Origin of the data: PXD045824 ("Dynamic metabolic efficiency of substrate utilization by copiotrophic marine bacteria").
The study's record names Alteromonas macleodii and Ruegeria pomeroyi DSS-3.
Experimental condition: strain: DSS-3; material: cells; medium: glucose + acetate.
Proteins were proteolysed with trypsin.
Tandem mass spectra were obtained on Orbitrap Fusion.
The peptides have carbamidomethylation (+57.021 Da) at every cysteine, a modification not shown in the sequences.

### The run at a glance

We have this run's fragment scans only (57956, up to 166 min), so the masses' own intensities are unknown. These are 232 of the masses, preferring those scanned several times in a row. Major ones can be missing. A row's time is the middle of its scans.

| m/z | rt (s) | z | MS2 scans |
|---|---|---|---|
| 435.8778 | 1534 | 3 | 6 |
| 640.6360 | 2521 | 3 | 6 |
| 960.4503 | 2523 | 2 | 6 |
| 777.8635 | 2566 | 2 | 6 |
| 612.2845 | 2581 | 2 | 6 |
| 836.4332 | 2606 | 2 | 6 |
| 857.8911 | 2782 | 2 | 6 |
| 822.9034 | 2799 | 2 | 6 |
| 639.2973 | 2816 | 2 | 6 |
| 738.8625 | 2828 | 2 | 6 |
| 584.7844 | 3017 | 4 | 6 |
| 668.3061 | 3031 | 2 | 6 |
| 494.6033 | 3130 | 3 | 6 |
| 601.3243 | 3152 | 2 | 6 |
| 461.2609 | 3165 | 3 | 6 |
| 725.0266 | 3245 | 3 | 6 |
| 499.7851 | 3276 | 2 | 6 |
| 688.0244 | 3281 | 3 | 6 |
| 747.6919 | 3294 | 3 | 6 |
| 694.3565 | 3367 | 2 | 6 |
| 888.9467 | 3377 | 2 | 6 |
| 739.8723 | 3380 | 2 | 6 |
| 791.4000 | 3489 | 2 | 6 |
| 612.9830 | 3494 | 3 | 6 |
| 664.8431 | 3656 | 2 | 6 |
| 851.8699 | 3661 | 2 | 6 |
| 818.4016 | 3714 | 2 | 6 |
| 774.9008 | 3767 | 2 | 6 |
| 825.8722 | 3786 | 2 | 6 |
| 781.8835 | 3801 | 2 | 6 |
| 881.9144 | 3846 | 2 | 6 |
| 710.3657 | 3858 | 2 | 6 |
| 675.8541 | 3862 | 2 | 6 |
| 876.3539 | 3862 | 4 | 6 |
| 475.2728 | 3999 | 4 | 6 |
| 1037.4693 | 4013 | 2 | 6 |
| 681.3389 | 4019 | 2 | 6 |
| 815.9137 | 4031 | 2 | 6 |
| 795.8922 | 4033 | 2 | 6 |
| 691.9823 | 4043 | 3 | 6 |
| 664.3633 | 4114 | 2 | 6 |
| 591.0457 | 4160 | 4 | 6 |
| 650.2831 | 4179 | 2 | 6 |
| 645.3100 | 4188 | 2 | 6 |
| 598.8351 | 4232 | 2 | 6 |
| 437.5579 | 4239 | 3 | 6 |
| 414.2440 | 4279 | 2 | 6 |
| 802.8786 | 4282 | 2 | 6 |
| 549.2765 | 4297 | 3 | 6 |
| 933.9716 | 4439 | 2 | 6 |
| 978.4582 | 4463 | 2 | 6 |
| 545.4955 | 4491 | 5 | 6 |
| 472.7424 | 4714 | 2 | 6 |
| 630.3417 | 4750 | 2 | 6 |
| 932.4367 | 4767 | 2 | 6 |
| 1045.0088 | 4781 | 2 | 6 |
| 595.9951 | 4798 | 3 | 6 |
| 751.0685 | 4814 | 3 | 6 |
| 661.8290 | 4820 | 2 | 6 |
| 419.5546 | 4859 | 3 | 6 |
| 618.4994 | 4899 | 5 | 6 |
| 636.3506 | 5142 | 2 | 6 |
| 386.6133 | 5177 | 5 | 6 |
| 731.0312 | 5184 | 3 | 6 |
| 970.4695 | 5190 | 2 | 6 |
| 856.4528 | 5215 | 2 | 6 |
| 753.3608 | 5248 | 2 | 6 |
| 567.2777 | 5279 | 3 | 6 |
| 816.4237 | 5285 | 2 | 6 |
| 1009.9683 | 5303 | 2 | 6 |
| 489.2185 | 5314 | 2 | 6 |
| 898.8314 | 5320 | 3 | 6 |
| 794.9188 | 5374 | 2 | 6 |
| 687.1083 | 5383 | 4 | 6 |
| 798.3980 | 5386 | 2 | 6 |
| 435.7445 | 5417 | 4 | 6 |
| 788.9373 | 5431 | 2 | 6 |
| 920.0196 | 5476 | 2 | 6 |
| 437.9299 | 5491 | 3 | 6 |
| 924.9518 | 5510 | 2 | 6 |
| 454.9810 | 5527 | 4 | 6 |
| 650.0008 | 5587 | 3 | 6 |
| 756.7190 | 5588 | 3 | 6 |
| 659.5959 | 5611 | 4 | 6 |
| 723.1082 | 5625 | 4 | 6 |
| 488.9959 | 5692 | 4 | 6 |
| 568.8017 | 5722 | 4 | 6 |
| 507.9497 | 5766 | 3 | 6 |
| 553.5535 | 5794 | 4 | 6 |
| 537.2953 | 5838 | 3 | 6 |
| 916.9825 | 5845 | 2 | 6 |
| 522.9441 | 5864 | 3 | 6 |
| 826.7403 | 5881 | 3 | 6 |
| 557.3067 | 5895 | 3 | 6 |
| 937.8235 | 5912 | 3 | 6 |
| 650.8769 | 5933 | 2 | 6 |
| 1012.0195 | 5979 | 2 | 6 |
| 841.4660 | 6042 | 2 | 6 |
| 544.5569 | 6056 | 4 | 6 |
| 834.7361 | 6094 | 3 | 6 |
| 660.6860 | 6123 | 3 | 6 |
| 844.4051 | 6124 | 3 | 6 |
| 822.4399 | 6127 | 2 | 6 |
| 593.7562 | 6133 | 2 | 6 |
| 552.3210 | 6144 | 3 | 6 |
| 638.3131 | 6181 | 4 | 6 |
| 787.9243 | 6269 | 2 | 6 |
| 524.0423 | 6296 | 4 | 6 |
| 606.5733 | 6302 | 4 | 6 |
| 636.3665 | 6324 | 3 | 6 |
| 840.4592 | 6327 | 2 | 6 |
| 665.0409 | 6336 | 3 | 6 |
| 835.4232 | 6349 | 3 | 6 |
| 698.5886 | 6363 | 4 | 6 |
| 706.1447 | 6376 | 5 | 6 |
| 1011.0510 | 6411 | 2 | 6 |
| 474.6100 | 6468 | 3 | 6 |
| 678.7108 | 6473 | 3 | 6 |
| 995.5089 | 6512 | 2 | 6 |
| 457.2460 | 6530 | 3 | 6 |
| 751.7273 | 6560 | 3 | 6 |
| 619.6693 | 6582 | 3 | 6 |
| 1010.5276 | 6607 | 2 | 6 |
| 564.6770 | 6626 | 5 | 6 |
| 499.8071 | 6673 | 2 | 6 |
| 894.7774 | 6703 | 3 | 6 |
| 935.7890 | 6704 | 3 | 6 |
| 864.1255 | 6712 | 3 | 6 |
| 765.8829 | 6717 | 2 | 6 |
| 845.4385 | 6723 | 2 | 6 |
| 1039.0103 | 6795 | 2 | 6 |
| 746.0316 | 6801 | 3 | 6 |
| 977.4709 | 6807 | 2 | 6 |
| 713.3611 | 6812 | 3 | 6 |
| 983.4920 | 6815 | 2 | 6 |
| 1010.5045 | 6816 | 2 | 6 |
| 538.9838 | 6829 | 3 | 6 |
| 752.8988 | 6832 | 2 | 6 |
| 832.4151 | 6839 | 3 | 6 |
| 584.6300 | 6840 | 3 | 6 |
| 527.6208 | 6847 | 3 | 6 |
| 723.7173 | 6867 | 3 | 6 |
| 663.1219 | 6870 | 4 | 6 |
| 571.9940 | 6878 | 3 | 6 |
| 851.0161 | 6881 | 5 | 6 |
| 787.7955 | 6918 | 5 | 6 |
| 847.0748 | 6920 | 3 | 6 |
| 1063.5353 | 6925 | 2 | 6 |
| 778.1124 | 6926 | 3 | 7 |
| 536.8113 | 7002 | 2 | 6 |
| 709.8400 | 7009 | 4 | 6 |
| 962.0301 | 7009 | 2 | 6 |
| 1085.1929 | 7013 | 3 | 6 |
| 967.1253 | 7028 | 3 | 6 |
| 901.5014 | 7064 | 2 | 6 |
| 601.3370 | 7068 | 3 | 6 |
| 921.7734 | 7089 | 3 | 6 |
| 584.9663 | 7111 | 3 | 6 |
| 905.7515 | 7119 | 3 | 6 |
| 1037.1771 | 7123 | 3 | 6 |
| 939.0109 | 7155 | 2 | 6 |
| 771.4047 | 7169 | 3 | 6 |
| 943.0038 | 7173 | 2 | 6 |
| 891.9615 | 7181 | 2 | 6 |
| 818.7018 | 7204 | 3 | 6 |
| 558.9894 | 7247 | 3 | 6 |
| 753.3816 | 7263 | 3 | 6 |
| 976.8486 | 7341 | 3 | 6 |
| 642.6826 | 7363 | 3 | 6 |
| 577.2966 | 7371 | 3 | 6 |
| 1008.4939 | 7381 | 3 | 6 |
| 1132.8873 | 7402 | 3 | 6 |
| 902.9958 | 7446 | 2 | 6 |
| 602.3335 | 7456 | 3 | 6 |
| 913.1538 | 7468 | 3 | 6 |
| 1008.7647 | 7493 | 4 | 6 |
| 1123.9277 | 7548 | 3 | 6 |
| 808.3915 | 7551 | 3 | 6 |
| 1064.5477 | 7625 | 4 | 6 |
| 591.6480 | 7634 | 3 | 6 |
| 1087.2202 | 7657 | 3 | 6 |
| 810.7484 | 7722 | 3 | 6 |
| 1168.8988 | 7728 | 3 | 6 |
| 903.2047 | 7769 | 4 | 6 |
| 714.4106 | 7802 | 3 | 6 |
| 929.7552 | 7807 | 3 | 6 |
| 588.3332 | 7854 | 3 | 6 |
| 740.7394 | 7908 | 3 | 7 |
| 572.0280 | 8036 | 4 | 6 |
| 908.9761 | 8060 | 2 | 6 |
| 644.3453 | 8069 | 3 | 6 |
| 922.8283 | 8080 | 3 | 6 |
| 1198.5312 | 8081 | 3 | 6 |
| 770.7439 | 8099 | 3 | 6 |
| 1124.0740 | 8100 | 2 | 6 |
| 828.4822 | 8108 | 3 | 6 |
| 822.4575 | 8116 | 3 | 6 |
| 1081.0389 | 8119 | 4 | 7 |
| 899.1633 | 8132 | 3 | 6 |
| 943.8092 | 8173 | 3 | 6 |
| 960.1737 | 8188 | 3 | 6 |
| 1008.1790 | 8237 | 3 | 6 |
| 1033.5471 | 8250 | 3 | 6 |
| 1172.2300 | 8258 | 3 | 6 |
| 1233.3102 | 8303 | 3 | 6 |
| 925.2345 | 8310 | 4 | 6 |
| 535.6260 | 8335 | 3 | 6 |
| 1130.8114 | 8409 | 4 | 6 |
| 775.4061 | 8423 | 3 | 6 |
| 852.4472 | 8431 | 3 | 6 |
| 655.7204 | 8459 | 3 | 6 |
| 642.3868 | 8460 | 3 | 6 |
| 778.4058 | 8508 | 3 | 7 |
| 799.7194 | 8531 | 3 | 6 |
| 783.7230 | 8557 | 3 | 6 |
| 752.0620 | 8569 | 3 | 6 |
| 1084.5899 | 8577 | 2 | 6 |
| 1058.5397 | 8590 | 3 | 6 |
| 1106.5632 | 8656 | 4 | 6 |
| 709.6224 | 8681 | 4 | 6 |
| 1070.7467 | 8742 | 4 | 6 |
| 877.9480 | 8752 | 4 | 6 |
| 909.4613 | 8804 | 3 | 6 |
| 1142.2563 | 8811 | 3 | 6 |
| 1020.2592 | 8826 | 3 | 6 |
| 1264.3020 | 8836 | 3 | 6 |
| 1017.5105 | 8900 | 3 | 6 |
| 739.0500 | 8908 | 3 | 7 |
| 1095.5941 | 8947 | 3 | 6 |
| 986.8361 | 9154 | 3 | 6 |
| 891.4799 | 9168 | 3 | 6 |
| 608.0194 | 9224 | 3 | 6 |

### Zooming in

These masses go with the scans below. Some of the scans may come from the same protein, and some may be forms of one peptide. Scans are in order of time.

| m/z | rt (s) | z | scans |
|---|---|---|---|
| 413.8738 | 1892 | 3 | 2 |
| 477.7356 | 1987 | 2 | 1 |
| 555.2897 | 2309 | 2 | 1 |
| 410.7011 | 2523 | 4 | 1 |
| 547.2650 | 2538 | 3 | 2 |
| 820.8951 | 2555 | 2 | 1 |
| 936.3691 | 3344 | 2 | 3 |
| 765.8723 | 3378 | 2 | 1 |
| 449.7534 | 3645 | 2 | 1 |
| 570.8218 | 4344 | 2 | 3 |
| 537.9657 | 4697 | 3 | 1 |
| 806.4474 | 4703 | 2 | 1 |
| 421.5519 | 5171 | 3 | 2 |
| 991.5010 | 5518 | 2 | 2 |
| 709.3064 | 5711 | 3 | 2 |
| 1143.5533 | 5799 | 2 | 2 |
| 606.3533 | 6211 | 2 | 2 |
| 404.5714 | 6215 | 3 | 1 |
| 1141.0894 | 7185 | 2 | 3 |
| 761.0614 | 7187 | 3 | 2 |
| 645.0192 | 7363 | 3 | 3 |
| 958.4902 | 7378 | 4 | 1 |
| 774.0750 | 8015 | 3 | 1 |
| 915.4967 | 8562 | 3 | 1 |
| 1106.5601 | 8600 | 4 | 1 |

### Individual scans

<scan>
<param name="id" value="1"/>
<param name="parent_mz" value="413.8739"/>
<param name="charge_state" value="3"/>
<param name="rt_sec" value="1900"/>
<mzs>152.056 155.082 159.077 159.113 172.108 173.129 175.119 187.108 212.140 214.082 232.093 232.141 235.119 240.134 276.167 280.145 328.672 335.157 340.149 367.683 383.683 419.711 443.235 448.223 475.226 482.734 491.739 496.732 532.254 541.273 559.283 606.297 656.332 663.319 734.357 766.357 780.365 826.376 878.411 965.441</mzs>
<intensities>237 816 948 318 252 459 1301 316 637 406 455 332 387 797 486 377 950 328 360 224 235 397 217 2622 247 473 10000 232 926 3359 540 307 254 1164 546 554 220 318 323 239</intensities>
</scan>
Fragment matches: 159.077 = b(2) | 159.113 = VS-CO internal | 175.119 = y(1) | 187.108 = VS internal | 214.082 = SGS-H2O internal | 232.093 = SGS internal | 240.134 = b(3)-H2O | 367.683 = y(6)-NH3++ | 419.711 = y(7)++ | 443.235 = y(3)-NH3 | 448.223 = y(8)++ | 482.734 = y(9)-H2O++ | 491.739 = y(9)++ | 541.273 = y(10)++ | 606.297 = y(4)-NH3 | 663.319 = y(5)-NH3 | 734.357 = y(6)-NH3 | 878.411 = y(8)-NH3 | 965.441 = y(9)-NH3
Possible identities:
  GTVSGSAGYRER | 99%

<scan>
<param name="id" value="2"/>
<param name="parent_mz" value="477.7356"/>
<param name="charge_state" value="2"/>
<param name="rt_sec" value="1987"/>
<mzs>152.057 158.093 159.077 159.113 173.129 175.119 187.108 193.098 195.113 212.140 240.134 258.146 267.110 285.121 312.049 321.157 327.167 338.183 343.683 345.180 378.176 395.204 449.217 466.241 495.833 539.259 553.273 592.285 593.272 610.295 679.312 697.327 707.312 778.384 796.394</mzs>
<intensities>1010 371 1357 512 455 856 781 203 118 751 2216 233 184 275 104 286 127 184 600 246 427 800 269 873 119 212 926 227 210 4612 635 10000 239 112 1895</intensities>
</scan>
Fragment matches: 158.093 = y(1)-NH3 | 159.077 = b(2) | 159.113 = VS-CO internal | 175.119 = y(1) | 187.108 = VS internal | 240.134 = b(3)-H2O | 258.146 = b(3) | 321.157 = y(2)-NH3 | 327.167 = b(4)-H2O | 338.183 = y(2) | 345.180 = b(4) | 378.176 = y(3)-NH3 | 395.204 = y(3) | 466.241 = y(4) | 553.273 = y(5) | 592.285 = y(6)-H2O | 593.272 = y(6)-NH3 | 610.295 = y(6) | 679.312 = y(7)-H2O | 697.327 = y(7) | 778.384 = y(8)-H2O | 796.394 = y(8)
Possible identities:
  GTVSGSAGYR | 99%

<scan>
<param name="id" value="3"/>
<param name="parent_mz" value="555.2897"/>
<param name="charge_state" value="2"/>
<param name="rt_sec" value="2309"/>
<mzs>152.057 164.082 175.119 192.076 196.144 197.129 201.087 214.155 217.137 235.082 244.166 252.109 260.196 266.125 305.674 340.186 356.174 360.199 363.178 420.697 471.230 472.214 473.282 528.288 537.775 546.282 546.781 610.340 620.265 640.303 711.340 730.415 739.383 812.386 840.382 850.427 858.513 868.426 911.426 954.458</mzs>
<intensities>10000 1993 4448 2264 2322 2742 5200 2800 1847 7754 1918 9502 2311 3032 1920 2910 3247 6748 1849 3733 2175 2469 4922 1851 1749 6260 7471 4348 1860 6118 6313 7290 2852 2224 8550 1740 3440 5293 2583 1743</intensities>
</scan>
Fragment matches: 175.119 = y(1) | 214.155 = a(2) | 305.674 = y(5)++ | 360.199 = y(3) | 473.282 = y(4) | 546.282 = prec-H2O++ | 546.781 = prec-H2O++ M+1 | 610.340 = y(5) | 620.265 = b(5)-NH3 | 739.383 = y(6) | 868.426 = y(7)
Possible identities:
  QLEEHLGQR | 99%

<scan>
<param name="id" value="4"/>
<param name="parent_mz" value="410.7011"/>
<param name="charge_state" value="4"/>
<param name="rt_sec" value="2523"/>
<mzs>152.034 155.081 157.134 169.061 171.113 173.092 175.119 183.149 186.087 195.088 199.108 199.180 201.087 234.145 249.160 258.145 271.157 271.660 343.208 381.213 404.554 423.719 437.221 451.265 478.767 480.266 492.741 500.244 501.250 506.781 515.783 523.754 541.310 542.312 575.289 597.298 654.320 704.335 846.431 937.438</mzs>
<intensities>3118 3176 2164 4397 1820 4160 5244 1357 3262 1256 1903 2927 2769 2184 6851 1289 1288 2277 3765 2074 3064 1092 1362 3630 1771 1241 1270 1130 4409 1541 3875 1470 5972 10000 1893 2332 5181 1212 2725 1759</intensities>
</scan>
Fragment matches: 169.061 = b(2)-NH3 | 186.087 = b(2) | 234.145 = y(2) | 381.213 = y(3) | 501.250 = y(4)-NH3 | 575.289 = y(5) | 704.335 = y(6)
Possible identities:
  GQPIRDDGPEGHFSK | 90%

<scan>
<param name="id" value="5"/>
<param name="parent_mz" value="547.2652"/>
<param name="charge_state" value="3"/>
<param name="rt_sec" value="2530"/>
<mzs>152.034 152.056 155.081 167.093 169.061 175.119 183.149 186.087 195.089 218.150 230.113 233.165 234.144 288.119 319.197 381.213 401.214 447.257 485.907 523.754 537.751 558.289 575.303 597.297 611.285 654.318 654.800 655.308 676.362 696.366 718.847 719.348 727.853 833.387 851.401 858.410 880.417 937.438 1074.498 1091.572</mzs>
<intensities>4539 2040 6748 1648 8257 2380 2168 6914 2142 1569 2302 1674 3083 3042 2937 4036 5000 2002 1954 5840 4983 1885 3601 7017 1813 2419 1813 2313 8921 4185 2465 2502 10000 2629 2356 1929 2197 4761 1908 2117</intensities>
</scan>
Same neutral mass as scan 4, at another charge and at about the same time. Recurring here: scan 4's b(2), y(2) and y(3).
Fragment matches: 169.061 = b(2)-NH3 | 186.087 = b(2) | 234.144 = y(2) | 381.213 = y(3) | 597.297 = PIRDD internal | 654.318 = PIRDDG internal | 718.847 = y(13)-H2O++ | 719.348 = y(13)-H2O++ M+1 | 727.853 = y(13)++ | 858.410 = y(8)
Possible identities:
  GQPIRDDGPEGHFSK | 90%
Likely co-fragmented peptide: GPLSGHGGSTITQQTAK (3+, m/z 547.28): 155.081 = b(2) | 218.150 = y(2) | 319.197 = y(3) | 447.257 = y(4) | 676.362 = y(6) | 851.401 = b(10) | 1091.572 = y(11)

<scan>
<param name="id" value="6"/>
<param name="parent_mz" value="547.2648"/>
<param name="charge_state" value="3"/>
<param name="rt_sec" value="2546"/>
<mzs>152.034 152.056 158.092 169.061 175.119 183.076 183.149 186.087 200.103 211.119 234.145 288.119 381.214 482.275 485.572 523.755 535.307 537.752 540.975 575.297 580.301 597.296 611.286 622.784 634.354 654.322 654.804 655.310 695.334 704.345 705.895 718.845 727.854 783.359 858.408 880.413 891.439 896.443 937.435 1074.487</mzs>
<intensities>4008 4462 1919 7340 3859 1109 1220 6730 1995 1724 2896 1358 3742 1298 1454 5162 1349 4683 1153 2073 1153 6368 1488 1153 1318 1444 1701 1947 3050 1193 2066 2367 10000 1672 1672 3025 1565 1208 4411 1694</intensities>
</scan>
Same precursor as scan 5 and at about the same time. The peaks in common include that scan's b(2), y(2), y(3), y(8) and y(13)++.
Fragment matches: 158.092 = a(2) | 169.061 = b(2)-NH3 | 186.087 = b(2) | 234.145 = y(2) | 381.214 = y(3) | 482.275 = PIRD internal | 485.572 = y(13)+++ | 535.307 = b(5)-NH3 | 575.297 = y(5) | 597.296 = PIRDD internal | 622.784 = y(11)++ | 654.322 = PIRDDG internal | 704.345 = y(6) | 718.845 = y(13)-H2O++ | 727.854 = y(13)++ | 783.359 = y(14)-NH3++ | 858.408 = y(8)
Possible identities:
  GQPIRDDGPEGHFSK | 99%

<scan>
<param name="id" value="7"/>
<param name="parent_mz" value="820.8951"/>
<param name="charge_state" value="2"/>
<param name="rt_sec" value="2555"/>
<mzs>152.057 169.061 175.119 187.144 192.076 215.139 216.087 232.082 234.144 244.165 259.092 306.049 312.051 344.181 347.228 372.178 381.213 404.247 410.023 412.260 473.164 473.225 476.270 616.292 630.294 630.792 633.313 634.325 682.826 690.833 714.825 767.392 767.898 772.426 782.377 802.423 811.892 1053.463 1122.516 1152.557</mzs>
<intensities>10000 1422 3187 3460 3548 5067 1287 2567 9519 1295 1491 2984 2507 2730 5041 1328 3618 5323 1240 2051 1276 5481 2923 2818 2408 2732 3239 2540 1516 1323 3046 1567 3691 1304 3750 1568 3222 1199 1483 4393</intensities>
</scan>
Fragment matches: 169.061 = b(2)-NH3 | 234.144 = y(2) | 381.213 = y(3) | 630.294 = b(12)++ | 630.792 = b(12)++ M+1 | 782.377 = b(7) | 1122.516 = b(11)
Possible identities:
  GQPIRDDGPEGHFSK picked at isotope +1 | 70%

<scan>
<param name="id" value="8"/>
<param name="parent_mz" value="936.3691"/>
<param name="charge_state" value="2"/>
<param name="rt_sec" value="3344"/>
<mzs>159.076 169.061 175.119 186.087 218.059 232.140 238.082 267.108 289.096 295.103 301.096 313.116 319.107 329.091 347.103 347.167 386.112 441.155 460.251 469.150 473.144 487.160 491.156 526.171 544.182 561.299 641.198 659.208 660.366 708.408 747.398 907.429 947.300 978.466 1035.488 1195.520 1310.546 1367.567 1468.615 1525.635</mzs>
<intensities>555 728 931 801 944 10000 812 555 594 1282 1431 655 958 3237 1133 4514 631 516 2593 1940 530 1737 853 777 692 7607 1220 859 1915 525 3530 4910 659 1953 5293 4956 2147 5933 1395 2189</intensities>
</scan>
Fragment matches: 159.076 = a(2) | 169.061 = b(2)-H2O | 175.119 = y(1) | 218.059 = GC internal | 232.140 = y(2) | 289.096 = CGA internal | 319.107 = a(3) | 329.091 = b(3)-H2O | 347.103 = b(3) | 347.167 = y(3) | 386.112 = b(4)-H2O | 460.251 = y(4) | 487.160 = b(5)-H2O | 544.182 = b(6)-H2O | 561.299 = y(5) | 659.208 = b(7)-H2O | 660.366 = y(6) | 747.398 = y(7) | 907.429 = y(8) | 947.300 = b(10)-H2O | 978.466 = y(9) | 1035.488 = y(10) | 1195.520 = y(11) | 1310.546 = y(12) | 1367.567 = y(13) | 1468.615 = y(14) | 1525.635 = y(15)
Possible identities:
  EGCGTGDCGACSVTLDGR | 99%

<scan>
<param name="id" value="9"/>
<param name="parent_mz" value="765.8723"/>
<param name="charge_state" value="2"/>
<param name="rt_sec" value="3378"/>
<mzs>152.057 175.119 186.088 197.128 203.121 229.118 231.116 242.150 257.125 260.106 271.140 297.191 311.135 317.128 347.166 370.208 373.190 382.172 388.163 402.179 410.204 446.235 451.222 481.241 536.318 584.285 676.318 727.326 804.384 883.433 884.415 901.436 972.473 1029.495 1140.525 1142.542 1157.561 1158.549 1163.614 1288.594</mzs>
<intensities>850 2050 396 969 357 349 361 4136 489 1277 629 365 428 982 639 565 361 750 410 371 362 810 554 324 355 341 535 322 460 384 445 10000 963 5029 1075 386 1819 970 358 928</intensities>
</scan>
Fragment matches: none
Possible identities: unknown
Seems to contain ions of: AAVMQGAPGATEVGDR (2+, m/z 765.37): 175.119 = y(1) | 242.150 = b(3) | 347.166 = y(3) | 373.190 = b(4) | 446.235 = y(4) | 804.384 = y(8) | 901.436 = y(9) | 972.473 = y(10) | 1029.495 = y(11) | 1157.561 = y(12) | 1288.594 = y(13)

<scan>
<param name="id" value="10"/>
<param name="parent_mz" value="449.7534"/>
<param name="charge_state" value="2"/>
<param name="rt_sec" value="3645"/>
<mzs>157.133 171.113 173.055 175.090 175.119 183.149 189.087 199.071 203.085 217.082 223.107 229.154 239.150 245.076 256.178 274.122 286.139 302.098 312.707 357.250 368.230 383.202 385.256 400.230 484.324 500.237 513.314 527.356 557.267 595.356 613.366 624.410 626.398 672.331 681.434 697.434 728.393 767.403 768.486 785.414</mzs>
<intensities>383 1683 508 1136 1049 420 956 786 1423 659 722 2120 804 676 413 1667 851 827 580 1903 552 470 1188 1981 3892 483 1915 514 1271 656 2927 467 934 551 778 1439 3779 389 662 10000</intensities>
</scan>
Fragment matches: 171.113 = b(2) | 173.055 = GD internal | 217.082 = DE-CO internal | 229.154 = y(2) | 245.076 = DE internal | 256.178 = VR internal | 286.139 = b(3) | 302.098 = GDE internal | 368.230 = y(3)-NH3 | 385.256 = y(3) | 484.324 = y(4) | 595.356 = y(5)-H2O | 613.366 = y(5) | 728.393 = y(6) | 767.403 = b(7) | 785.414 = y(7)
Possible identities:
  LGDEVRPL | 99%

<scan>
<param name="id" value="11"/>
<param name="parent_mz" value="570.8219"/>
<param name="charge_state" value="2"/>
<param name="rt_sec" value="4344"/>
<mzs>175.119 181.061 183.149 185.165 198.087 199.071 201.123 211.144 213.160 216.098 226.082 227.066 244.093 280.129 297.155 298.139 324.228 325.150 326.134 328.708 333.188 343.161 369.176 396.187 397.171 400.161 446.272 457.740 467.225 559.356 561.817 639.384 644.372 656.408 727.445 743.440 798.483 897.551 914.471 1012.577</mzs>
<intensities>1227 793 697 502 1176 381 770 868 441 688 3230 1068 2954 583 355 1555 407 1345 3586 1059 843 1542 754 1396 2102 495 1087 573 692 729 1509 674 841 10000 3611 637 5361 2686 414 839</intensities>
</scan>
Fragment matches: 175.119 = y(1) | 183.149 = PL-CO internal | 201.123 = LS internal | 211.144 = PL internal | 216.098 = a(2) | 226.082 = b(2)-H2O | 227.066 = b(2)-NH3 | 244.093 = b(2) | 324.228 = PLL internal | 325.150 = b(3)-H2O | 326.134 = b(3)-NH3 | 328.708 = y(6)++ | 333.188 = y(3) | 343.161 = b(3) | 396.187 = b(4)-H2O | 397.171 = b(4)-NH3 | 446.272 = y(4) | 467.225 = b(5)-H2O | 559.356 = y(5) | 561.817 = prec-H2O++ | 639.384 = y(6)-NH3 | 656.408 = y(6) | 727.445 = y(7) | 798.483 = y(8) | 897.551 = y(9) | 1012.577 = y(10)
Possible identities:
  QDVAAPLLSAR | 99%

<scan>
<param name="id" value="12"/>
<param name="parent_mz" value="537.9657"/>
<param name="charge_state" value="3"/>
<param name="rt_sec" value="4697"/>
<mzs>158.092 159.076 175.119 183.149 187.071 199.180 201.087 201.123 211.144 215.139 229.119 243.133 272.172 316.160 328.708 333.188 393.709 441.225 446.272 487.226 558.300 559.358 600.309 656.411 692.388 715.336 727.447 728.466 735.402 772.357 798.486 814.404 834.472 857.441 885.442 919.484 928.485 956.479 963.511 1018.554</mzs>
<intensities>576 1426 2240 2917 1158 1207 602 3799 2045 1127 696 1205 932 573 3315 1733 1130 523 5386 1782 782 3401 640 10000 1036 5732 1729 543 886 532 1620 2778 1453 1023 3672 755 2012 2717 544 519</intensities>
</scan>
Relative to scan 11, this peptide measures about 471.25 Da heavier. The peaks in common include scan 11's y(1), y(3), y(4), y(5), y(6), y(6)++, y(7) and y(8). Moved by the same mass: that scan's b(2) to 715.336 (b(6) here), b(3) to 814.404 (b(7) here).
Fragment matches: 158.092 = y(1)-NH3 | 159.076 = SA internal | 175.119 = y(1) | 183.149 = PL-CO internal | 201.123 = a(2) | 211.144 = PL internal | 229.119 = b(2) | 316.160 = y(3)-NH3 | 328.708 = y(6)++ | 333.188 = y(3) | 446.272 = y(4) | 487.226 = SRQD internal | 559.358 = y(5) | 600.309 = b(5) | 656.411 = y(6) | 692.388 = y(13)++ | 715.336 = b(6) | 727.447 = y(7) | 798.486 = y(8) | 814.404 = b(7) | 857.441 = a(8) | 885.442 = b(8) | 928.485 = a(9) | 956.479 = b(9)
Possible identities:
  DISRQDVAAPLLSAR | 99%

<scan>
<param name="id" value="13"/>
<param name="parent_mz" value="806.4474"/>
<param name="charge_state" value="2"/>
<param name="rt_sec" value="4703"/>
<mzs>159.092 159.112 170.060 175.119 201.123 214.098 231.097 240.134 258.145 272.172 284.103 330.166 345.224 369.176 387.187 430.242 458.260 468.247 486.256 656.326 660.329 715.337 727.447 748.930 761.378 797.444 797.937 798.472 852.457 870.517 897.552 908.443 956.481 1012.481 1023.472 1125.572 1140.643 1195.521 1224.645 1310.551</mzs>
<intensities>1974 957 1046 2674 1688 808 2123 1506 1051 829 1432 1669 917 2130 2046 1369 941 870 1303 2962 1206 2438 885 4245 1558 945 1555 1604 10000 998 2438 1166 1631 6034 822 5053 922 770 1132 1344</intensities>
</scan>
Same neutral mass as scan 12, in a different charge state and at about the same time. Recurring here: scan 12's b(6), b(9), y(1) and y(7).
Fragment matches: 175.119 = y(1) | 201.123 = a(2) | 240.134 = AAP internal | 715.337 = b(6) | 727.447 = y(7) | 748.930 = y(14)++ | 797.444 = prec-H2O++ | 797.937 = prec-NH3++ | 897.552 = y(9) | 956.481 = b(9) | 1140.643 = y(11)
Possible identities:
  DISRQDVAAPLLSAR | 99%

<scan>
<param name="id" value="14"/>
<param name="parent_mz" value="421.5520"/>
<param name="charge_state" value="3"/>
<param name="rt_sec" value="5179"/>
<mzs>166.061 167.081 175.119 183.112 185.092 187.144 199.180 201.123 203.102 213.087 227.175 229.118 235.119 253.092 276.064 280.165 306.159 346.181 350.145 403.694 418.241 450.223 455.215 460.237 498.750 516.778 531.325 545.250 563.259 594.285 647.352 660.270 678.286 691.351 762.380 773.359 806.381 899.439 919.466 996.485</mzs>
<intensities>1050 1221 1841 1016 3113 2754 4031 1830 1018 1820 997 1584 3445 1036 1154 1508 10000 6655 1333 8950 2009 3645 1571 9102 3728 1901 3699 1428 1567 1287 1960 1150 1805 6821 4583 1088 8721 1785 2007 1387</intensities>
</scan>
Fragment matches: 199.180 = LL-CO internal | 201.123 = LD-CO internal | 203.102 = a(2) | 213.087 = b(2)-H2O | 227.175 = LL internal | 229.118 = LD internal | 276.064 = DC internal | 346.181 = y(5)++ | 403.694 = y(6)++ | 418.241 = y(3) | 460.237 = y(7)++ | 516.778 = y(8)++ | 531.325 = y(4) | 545.250 = DCLR internal | 691.351 = y(5) | 806.381 = y(6) | 919.466 = y(7)
Possible identities:
  ETLLDCLRDK | 99%

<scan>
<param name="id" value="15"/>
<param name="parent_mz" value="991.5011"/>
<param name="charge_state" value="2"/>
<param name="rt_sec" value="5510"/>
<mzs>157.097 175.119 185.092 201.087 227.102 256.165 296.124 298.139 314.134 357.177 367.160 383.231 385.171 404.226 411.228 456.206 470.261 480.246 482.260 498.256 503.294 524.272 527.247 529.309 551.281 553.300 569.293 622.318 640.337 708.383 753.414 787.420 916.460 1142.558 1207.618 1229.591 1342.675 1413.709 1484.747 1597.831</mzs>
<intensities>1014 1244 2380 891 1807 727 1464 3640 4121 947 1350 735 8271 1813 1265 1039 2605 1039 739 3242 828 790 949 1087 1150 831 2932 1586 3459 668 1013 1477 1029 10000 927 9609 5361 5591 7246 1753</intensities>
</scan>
Fragment matches: 157.097 = a(2) | 175.119 = y(1) | 185.092 = b(2) | 201.087 = EA internal | 227.102 = PE internal | 256.165 = AIA internal | 296.124 = b(3)-H2O | 298.139 = PEA internal | 314.134 = b(3) | 357.177 = a(4) | 367.160 = b(4)-H2O | 385.171 = b(4) | 404.226 = y(3) | 470.261 = a(5) | 480.246 = b(5)-H2O | 482.260 = PEAIA internal | 498.256 = b(5) | 503.294 = y(4) | 551.281 = b(6)-H2O | 553.300 = PEAIAA internal | 569.293 = b(6) | 622.318 = b(7)-H2O | 753.414 = b(8) | 787.420 = y(6) | 916.460 = y(7) | 1142.558 = y(9) | 1229.591 = y(10) | 1413.709 = y(12) | 1484.747 = y(13) | 1597.831 = y(14)
Possible identities:
  SPEAIAALSPEEFHVTQR | 99%

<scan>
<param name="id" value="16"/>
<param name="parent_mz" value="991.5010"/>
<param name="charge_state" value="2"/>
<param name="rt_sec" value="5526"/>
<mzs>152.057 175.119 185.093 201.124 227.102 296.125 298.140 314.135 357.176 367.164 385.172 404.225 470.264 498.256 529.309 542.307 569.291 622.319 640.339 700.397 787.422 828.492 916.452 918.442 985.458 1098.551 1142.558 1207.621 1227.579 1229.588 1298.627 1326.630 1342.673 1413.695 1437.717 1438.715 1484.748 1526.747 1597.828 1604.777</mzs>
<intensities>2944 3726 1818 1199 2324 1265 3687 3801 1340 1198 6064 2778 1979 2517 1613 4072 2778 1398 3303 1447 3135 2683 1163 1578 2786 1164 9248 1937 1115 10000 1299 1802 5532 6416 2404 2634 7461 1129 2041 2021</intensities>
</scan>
Same precursor as scan 15 and at about the same time. Shared peaks include that scan's y(3), y(6), y(7), y(9), y(10), y(12), y(13) and y(14).
Fragment matches: 175.119 = y(1) | 185.093 = b(2) | 201.124 = LS internal | 227.102 = PE internal | 296.125 = b(3)-H2O | 298.140 = PEA internal | 314.135 = b(3) | 357.176 = a(4) | 367.164 = b(4)-H2O | 385.172 = b(4) | 404.225 = y(3) | 470.264 = a(5) | 498.256 = b(5) | 569.291 = b(6) | 622.319 = b(7)-H2O | 640.339 = b(7) | 787.422 = y(6) | 916.452 = y(7) | 1142.558 = y(9) | 1229.588 = y(10) | 1413.695 = y(12) | 1484.748 = y(13) | 1597.828 = y(14)
Possible identities:
  SPEAIAALSPEEFHVTQR | 99%

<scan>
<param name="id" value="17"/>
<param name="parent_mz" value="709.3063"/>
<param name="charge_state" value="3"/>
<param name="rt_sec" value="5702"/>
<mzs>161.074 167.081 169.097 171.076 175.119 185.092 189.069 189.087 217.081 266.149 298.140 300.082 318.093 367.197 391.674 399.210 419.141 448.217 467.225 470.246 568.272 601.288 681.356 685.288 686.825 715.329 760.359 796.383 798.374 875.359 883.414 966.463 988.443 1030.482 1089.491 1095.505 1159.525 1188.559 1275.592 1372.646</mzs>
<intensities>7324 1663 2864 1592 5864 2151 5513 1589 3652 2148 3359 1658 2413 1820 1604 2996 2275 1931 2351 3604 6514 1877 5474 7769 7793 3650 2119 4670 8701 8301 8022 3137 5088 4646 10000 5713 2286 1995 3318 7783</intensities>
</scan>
Fragment matches: 161.074 = a(2) | 167.081 = PS-H2O internal | 175.119 = y(1) | 185.092 = PS internal | 189.069 = b(2) | 189.087 = TD-CO internal | 217.081 = TD internal | 300.082 = DSD-H2O internal | 318.093 = DSD internal | 399.210 = y(3) | 419.141 = TDSD internal | 470.246 = y(4) | 601.288 = y(5) | 686.825 = y(12)++ | 715.329 = y(6) | 760.359 = y(13)++ | 875.359 = y(7) | 988.443 = y(8) | 1089.491 = y(9) | 1188.559 = y(10) | 1275.592 = y(11) | 1372.646 = y(12)
Possible identities:
  GMTDSDFPSVTLCNMASHR | 99%
Likely co-fragmented peptide: GGSDRPDLPAEFSDITYER (3+, m/z 709.00): 467.225 = y(3) | 568.272 = y(4) | 681.356 = y(5) | 685.288 = b(7) | 796.383 = y(6) | 798.374 = b(8) | 883.414 = y(7) | 966.463 = b(10) | 1030.482 = y(8) | 1095.505 = b(11) | 1159.525 = y(9)

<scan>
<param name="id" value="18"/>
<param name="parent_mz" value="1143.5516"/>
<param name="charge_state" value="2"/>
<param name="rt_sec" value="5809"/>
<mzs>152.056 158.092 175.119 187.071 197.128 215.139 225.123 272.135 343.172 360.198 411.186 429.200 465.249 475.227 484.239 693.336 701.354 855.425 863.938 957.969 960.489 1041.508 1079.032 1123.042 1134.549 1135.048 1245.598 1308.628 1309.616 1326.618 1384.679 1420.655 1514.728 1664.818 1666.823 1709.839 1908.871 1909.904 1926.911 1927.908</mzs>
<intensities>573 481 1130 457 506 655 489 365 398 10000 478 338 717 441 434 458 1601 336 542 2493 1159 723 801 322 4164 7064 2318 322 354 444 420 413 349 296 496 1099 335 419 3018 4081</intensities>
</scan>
Fragment matches: 158.092 = y(1)-NH3 | 175.119 = y(1) | 187.071 = EG internal | 197.128 = PV internal | 215.139 = a(2) | 225.123 = b(2)-H2O | 272.135 = y(3)-NH3 | 343.172 = y(4)-NH3 | 360.198 = y(4) | 411.186 = b(4)-H2O | 429.200 = b(4) | 475.227 = y(5) | 693.336 = y(7) | 701.354 = y(14)++ | 855.425 = y(17)-NH3++ | 863.938 = y(17)++ | 957.969 = y(19)++ | 960.489 = y(10) | 1041.508 = b(9) | 1079.032 = y(21)++ | 1134.549 = prec-H2O++ | 1135.048 = prec-NH3++ | 1245.598 = y(13) | 1326.618 = b(12) | 1384.679 = y(14)-NH3 | 1664.818 = b(16) | 1709.839 = y(17)-NH3 | 1909.904 = b(18)-NH3 | 1926.911 = b(18) | 1927.908 = b(18) M+1
Possible identities:
  EIEGMPVERPGMPGIAFDAGGR | 99%

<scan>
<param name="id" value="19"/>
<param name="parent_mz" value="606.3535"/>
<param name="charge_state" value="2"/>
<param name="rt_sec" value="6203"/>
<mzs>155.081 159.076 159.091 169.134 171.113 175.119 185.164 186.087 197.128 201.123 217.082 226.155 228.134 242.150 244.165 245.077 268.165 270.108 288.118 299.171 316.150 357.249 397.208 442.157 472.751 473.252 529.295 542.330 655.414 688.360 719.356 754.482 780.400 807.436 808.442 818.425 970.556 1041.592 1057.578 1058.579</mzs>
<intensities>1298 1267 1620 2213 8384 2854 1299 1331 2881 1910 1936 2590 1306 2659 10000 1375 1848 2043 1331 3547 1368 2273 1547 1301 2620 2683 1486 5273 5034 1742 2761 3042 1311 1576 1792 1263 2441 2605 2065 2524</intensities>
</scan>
Fragment matches: 159.076 = AS internal | 171.113 = b(2) | 186.087 = GQ internal | 217.082 = SE internal | 226.155 = y(2)-H2O | 242.150 = b(3) | 244.165 = y(2) | 270.108 = ASE-H2O internal | 288.118 = ASE internal | 299.171 = LGQ internal | 316.150 = SEV internal | 357.249 = y(3) | 542.330 = y(5) | 655.414 = y(6) | 754.482 = y(7) | 970.556 = y(9) | 1041.592 = y(10)
Possible identities:
  GIASEVLGQLPK | 99%
Likely co-fragmented peptide: KGPAPENLHIPVAEFVDENTIK (4+, m/z 605.32): 719.356 = y(6) | 807.436 = b(8) | 818.425 = y(7) | 1057.578 = b(10)

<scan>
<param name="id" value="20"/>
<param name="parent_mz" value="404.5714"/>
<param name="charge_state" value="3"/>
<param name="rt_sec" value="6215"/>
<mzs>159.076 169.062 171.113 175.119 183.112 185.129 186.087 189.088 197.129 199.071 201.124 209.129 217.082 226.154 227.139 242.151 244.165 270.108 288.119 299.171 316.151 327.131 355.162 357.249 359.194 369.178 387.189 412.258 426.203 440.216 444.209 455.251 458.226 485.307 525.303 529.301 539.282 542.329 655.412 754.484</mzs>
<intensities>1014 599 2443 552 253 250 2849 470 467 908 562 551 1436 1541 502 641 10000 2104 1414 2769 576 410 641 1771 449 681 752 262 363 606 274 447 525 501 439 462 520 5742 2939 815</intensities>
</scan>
Same neutral mass as scan 19, in a different charge state and at about the same time. Recurring here: that scan's b(2), b(3), y(2), y(3), y(5), y(6) and y(7).
Fragment matches: 159.076 = AS internal | 171.113 = b(2) | 185.129 = IA internal | 186.087 = GQ internal | 189.088 = SE-CO internal | 199.071 = SE-H2O internal | 217.082 = SE internal | 226.154 = y(2)-H2O | 227.139 = y(2)-NH3 | 242.151 = b(3) | 244.165 = y(2) | 270.108 = ASE-H2O internal | 288.119 = ASE internal | 299.171 = LGQ internal | 316.151 = SEV internal | 357.249 = y(3) | 387.189 = ASEV internal | 412.258 = LGQL internal | 440.216 = b(5)-H2O | 458.226 = b(5) | 485.307 = y(4) | 525.303 = y(5)-NH3 | 539.282 = b(6)-H2O | 542.329 = y(5) | 655.412 = y(6) | 754.484 = y(7)
Possible identities:
  GIASEVLGQLPK | 99%

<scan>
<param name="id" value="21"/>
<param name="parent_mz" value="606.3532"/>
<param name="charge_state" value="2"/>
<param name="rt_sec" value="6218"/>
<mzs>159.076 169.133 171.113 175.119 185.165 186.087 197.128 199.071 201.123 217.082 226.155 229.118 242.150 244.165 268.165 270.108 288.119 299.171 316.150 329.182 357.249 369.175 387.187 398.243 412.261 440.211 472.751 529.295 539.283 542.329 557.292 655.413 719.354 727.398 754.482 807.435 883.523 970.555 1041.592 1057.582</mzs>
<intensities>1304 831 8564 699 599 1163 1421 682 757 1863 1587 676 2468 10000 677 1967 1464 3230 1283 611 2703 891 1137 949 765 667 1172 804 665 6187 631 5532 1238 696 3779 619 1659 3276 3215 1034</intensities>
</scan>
Same neutral mass as scan 20, at another charge and at about the same time. Shared peaks include that scan's b(2), b(3), y(2), y(3), y(5), y(6) and y(7).
Fragment matches: 159.076 = AS internal | 171.113 = b(2) | 186.087 = GQ internal | 199.071 = SE-H2O internal | 201.123 = EV-CO internal | 217.082 = SE internal | 226.155 = y(2)-H2O | 229.118 = EV internal | 242.150 = b(3) | 244.165 = y(2) | 270.108 = ASE-H2O internal | 288.119 = ASE internal | 299.171 = LGQ internal | 316.150 = SEV internal | 329.182 = b(4) | 357.249 = y(3) | 387.187 = ASEV internal | 440.211 = b(5)-H2O | 529.295 = a(6) | 539.283 = b(6)-H2O | 542.329 = y(5) | 557.292 = b(6) | 655.413 = y(6) | 727.398 = b(8) | 754.482 = y(7) | 883.523 = y(8) | 970.555 = y(9) | 1041.592 = y(10)
Possible identities:
  GIASEVLGQLPK | 99%

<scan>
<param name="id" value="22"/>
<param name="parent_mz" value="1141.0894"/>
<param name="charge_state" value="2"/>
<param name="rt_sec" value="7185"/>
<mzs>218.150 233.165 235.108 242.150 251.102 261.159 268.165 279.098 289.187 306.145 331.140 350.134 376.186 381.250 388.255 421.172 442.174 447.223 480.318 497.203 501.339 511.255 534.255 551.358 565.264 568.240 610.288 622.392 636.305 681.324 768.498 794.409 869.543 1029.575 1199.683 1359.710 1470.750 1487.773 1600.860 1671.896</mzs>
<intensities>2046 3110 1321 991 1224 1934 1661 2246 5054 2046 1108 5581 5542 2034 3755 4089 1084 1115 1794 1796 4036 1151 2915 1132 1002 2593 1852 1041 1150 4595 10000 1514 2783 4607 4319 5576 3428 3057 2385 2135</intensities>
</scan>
Fragment matches: 218.150 = y(2) | 233.165 = a(2) | 235.108 = YA internal | 242.150 = LQ internal | 251.102 = DY-CO internal | 261.159 = b(2) | 268.165 = PGI internal | 279.098 = DY internal | 289.187 = y(3) | 306.145 = YAA internal | 350.134 = DYA internal | 376.186 = b(3) | 381.250 = PGIL internal | 388.255 = y(4) | 421.172 = DYAA internal | 480.318 = PGILV internal | 501.339 = y(5) | 551.358 = PGILVA internal | 610.288 = b(5) | 681.324 = b(6) | 768.498 = y(8) | 794.409 = b(7) | 869.543 = y(9) | 1029.575 = y(10) | 1199.683 = y(12) | 1359.710 = y(13) | 1470.750 = y(14)-NH3 | 1487.773 = y(14) | 1600.860 = y(15) | 1671.896 = y(16)
Possible identities:
  FIDYAALQCGICTPGILVAAK | 99%

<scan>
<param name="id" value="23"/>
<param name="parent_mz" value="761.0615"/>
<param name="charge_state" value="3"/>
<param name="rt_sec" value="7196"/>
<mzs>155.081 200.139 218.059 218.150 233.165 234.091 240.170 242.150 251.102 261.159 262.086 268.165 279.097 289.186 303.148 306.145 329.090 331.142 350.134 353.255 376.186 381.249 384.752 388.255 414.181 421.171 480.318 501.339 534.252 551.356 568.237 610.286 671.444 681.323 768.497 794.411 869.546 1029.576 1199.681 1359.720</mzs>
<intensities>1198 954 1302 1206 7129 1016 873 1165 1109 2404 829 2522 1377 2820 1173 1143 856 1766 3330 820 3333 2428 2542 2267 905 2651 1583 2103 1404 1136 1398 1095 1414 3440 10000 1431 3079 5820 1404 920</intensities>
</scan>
Same neutral mass as scan 22, at another charge and at about the same time. Shared peaks include that scan's y(3), y(4), y(5), y(8), y(9), y(10), y(12) and y(13).
Fragment matches: 155.081 = PG internal | 200.139 = y(2)-H2O | 218.059 = CG internal | 218.150 = y(2) | 233.165 = a(2) | 234.091 = CT-CO internal | 242.150 = LQ internal | 251.102 = DY-CO internal | 261.159 = b(2) | 262.086 = CT internal | 268.165 = PGI internal | 279.097 = DY internal | 289.186 = y(3) | 306.145 = YAA internal | 331.142 = CGI internal | 350.134 = DYA internal | 376.186 = b(3) | 381.249 = PGIL internal | 384.752 = y(8)++ | 388.255 = y(4) | 421.171 = DYAA internal | 480.318 = PGILV internal | 501.339 = y(5) | 551.356 = PGILVA internal | 610.286 = b(5) | 671.444 = y(7) | 681.323 = b(6) | 768.497 = y(8) | 794.411 = b(7) | 869.546 = y(9) | 1029.576 = y(10) | 1199.681 = y(12) | 1359.720 = y(13)
Possible identities:
  FIDYAALQCGICTPGILVAAK | 99%

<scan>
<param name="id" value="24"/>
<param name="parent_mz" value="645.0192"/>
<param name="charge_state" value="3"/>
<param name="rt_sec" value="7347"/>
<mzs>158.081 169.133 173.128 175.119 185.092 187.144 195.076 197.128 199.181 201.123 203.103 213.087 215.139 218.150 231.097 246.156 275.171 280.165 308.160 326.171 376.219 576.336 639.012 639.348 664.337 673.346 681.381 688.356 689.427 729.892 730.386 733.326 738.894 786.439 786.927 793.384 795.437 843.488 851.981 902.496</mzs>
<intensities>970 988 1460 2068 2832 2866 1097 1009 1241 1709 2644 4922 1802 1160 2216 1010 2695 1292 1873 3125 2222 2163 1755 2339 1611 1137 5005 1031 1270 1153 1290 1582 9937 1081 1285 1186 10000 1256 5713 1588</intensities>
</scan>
Compared with scan 14, the neutral mass is about 670.40 Da heavier. Moved by the same mass, divided by the ion's charge: scan 14's y(5)++ to 681.381 (y(12)++ here), y(6)++ to 738.894 (y(13)++ here), y(7)++ to 795.437 (y(14)++ here), y(8)++ to 851.981 (y(15)++ here).
Fragment matches: 187.144 = TL-CO internal | 197.128 = TL-H2O internal | 201.123 = y(2)-NH3 | 203.103 = a(2) | 213.087 = b(2)-H2O | 215.139 = TL internal | 218.150 = y(2) | 231.097 = b(2) | 275.171 = y(3) | 326.171 = b(3)-H2O | 376.219 = y(4) | 576.336 = y(6) | 639.012 = prec-H2O+++ | 639.348 = prec-NH3+++ | 681.381 = y(12)++ | 729.892 = y(13)-H2O++ | 730.386 = y(13)-NH3++ | 738.894 = y(13)++ | 786.439 = y(14)-H2O++ | 786.927 = y(14)-NH3++ | 795.437 = y(14)++ | 851.981 = y(15)++ | 902.496 = y(16)++
Possible identities:
  ETLLDCLRDKLSLTGAK | 99%

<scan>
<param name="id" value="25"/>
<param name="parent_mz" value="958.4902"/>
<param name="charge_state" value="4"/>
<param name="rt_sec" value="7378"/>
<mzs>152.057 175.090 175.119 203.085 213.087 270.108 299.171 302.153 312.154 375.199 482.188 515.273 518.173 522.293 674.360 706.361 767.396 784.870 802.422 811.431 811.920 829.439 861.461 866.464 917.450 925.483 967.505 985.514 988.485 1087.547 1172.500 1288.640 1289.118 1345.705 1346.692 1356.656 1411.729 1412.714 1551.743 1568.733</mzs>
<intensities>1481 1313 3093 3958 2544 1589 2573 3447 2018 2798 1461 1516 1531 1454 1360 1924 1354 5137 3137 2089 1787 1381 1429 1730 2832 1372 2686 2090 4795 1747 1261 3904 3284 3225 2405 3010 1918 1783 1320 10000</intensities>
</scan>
Fragment matches: none
Possible identities: unknown

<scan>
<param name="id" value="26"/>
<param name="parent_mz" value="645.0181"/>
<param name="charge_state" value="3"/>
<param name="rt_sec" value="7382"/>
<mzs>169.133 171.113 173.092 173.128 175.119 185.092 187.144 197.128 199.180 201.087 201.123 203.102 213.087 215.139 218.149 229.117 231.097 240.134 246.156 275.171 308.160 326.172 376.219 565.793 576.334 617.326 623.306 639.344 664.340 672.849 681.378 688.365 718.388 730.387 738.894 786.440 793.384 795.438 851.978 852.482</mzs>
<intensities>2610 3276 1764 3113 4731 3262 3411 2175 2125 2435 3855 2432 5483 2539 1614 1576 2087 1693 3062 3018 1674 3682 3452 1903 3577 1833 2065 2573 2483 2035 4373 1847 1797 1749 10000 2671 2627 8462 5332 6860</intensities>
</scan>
Same precursor as scan 24. The peaks in common include scan 24's y(2), y(3), y(4), y(6), y(12)++, y(13)++, y(14)++ and y(15)++.
Fragment matches: 187.144 = TL-CO internal | 197.128 = TL-H2O internal | 201.123 = y(2)-NH3 | 203.102 = a(2) | 213.087 = b(2)-H2O | 215.139 = TL internal | 218.149 = y(2) | 229.117 = LD internal | 231.097 = b(2) | 275.171 = y(3) | 326.172 = b(3)-H2O | 376.219 = y(4) | 576.334 = y(6) | 639.344 = prec-NH3+++ | 681.378 = y(12)++ | 730.387 = y(13)-NH3++ | 738.894 = y(13)++ | 786.440 = y(14)-H2O++ | 795.438 = y(14)++ | 851.978 = y(15)++ | 852.482 = y(15)++ M+1
Possible identities:
  ETLLDCLRDKLSLTGAK | 99%

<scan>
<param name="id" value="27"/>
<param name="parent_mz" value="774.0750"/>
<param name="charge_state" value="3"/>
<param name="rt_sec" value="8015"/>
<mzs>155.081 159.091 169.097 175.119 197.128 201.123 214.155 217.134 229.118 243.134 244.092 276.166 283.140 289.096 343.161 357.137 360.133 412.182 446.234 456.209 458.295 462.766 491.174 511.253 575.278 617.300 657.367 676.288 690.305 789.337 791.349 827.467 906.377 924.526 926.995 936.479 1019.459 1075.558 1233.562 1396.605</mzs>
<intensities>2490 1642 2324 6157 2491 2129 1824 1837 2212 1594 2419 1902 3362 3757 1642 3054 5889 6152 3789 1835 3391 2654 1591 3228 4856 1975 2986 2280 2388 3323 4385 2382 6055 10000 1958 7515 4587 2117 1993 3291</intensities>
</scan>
Fragment matches: none
Possible identities: no peptide assigned
Seems to contain ions of: ATLEMALMGDGVPANEVYDVLDTDEGVDR (4+, m/z 774.61): 175.119 = y(1) | 446.234 = y(4) | 575.278 = y(5) | 617.300 = b(6) | 690.305 = y(6) | 791.349 = y(7) | 906.377 = y(8) | 1019.459 = y(9) | 1233.562 = y(11)

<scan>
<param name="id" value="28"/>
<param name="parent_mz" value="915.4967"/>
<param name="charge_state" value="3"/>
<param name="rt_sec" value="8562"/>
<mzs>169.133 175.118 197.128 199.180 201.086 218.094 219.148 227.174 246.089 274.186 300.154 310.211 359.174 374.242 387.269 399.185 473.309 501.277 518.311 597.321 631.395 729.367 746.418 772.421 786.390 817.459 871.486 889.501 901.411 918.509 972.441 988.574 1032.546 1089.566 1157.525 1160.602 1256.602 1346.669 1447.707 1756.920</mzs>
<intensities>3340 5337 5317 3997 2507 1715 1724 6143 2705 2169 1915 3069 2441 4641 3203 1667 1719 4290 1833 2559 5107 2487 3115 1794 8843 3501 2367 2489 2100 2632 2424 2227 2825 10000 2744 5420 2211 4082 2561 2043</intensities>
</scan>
Fragment matches: 169.133 = VP-CO internal | 175.118 = y(1) | 197.128 = VP internal | 199.180 = a(2) | 201.086 = EA internal | 227.174 = b(2) | 274.186 = y(2) | 300.154 = ADL internal | 310.211 = PVL internal | 374.242 = b(3) | 387.269 = y(3) | 473.309 = b(4) | 501.277 = y(4)-NH3 | 518.311 = y(4) | 597.321 = PVLTGE internal | 631.395 = y(5) | 746.418 = y(6) | 772.421 = b(7)-H2O | 817.459 = y(7) | 871.486 = b(8)-H2O | 889.501 = b(8) | 918.509 = y(8) | 988.574 = b(9) | 1032.546 = y(9) | 1089.566 = y(10) | 1160.602 = y(11) | 1346.669 = y(13) | 1447.707 = y(14) | 1756.920 = y(17)
Possible identities:
  LLFVTDTVVPVLTGEAGNTADLMLVR | 90%
Likely co-fragmented peptide: NMITGAAQMDGAILVVNAADGPMPQTR (3+, m/z 914.78): 246.089 = b(2) | 359.174 = b(3) | 729.367 = y(6) | 786.390 = y(7) | 901.411 = y(8) | 1157.525 = y(11) | 1256.602 = y(12)

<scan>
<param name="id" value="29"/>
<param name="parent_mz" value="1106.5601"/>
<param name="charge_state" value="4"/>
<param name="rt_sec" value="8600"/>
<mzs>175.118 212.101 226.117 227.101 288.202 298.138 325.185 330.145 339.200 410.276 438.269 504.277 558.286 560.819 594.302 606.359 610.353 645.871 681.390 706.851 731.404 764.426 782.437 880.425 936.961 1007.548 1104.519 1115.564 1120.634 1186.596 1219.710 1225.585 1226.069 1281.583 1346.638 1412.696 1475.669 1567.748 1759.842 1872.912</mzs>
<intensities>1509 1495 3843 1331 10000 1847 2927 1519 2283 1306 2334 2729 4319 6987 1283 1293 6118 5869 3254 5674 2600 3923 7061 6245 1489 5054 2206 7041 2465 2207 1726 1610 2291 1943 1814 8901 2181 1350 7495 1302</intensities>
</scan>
Fragment matches: none
Possible identities: no peptide assigned

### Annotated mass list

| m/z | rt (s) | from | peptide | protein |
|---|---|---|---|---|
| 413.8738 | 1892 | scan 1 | GTVSGSAGYRER | DUF306 domain-containing protein (Q5LP97) |
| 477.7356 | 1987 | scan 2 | GTVSGSAGYR | DUF306 domain-containing protein (Q5LP97) |
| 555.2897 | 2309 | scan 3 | QLEEHLGQR | Transcriptional regulator, LysR family (Q5LNL1) |
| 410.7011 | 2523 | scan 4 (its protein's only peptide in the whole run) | GQPIRDDGPEGHFSK | mraY (rests on one peptide) |
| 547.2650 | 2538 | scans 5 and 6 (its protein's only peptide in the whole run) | GQPIRDDGPEGHFSK | mraY (rests on one peptide) |
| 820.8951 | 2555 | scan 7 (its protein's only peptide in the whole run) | GQPIRDDGPEGHFSK picked at isotope +1 (uncertain) | mraY, if the peptide is right (rests on one peptide) |
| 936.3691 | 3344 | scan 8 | EGCGTGDCGACSVTLDGR | Xanthine dehydrogenase family protein, small subunit (Q5LKG8) |
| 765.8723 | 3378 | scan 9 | unknown | - |
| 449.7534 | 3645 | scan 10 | LGDEVRPL | MOSC domain protein (Q5LW12) |
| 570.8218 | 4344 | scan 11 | QDVAAPLLSAR | DUF306 domain-containing protein (Q5LP97) |
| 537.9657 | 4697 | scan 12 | DISRQDVAAPLLSAR | DUF306 domain-containing protein (Q5LP97) |
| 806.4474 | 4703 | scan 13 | DISRQDVAAPLLSAR | DUF306 domain-containing protein (Q5LP97) |
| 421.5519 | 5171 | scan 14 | ETLLDCLRDK | Xanthine dehydrogenase family protein, small subunit (Q5LKG8) |
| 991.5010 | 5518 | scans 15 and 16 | SPEAIAALSPEEFHVTQR | msrB |
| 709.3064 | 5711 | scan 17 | GMTDSDFPSVTLCNMASHR | MOSC domain protein (Q5LW12) |
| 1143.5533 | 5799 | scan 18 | EIEGMPVERPGMPGIAFDAGGR | DUF306 domain-containing protein (Q5LP97) |
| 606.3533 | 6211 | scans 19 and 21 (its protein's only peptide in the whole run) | GIASEVLGQLPK | Acetyltransferase, GNAT family (Q5LQL7) (rests on one peptide) |
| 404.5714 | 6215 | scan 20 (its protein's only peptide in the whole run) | GIASEVLGQLPK | Acetyltransferase, GNAT family (Q5LQL7) (rests on one peptide) |
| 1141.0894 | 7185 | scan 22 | FIDYAALQCGICTPGILVAAK | Xanthine dehydrogenase family protein, small subunit (Q5LKG8) |
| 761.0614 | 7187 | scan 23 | FIDYAALQCGICTPGILVAAK | Xanthine dehydrogenase family protein, small subunit (Q5LKG8) |
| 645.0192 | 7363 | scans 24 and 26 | ETLLDCLRDKLSLTGAK | Xanthine dehydrogenase family protein, small subunit (Q5LKG8) |
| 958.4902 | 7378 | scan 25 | unknown | - |
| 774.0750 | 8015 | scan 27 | unknown | - |
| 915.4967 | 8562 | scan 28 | LLFVTDTVVPVLTGEAGNTADLMLVR | DUF306 domain-containing protein (Q5LP97) |
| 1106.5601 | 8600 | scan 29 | unknown | - |

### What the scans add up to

- Scans 1, 2, 11, 12, 13, 18 and 28: 6 peptides of DUF306 domain-containing protein (SPO2951, Q5LP97). These scans cover residues 39-50, 65-79, 117-142 and 159-180 of its 259 residues.
- Scans 8, 14, 22, 23, 24 and 26: 4 peptides of Xanthine dehydrogenase family protein, small subunit (SPOA0413, Q5LKG8). These scans cover residues 23-57 and 93-113 of its 159 residues.
- Scans 10 and 17: 2 peptides of MOSC domain protein (SPO0531, Q5LW12). These scans cover residues 125-143 and 238-245 of its 245 residues.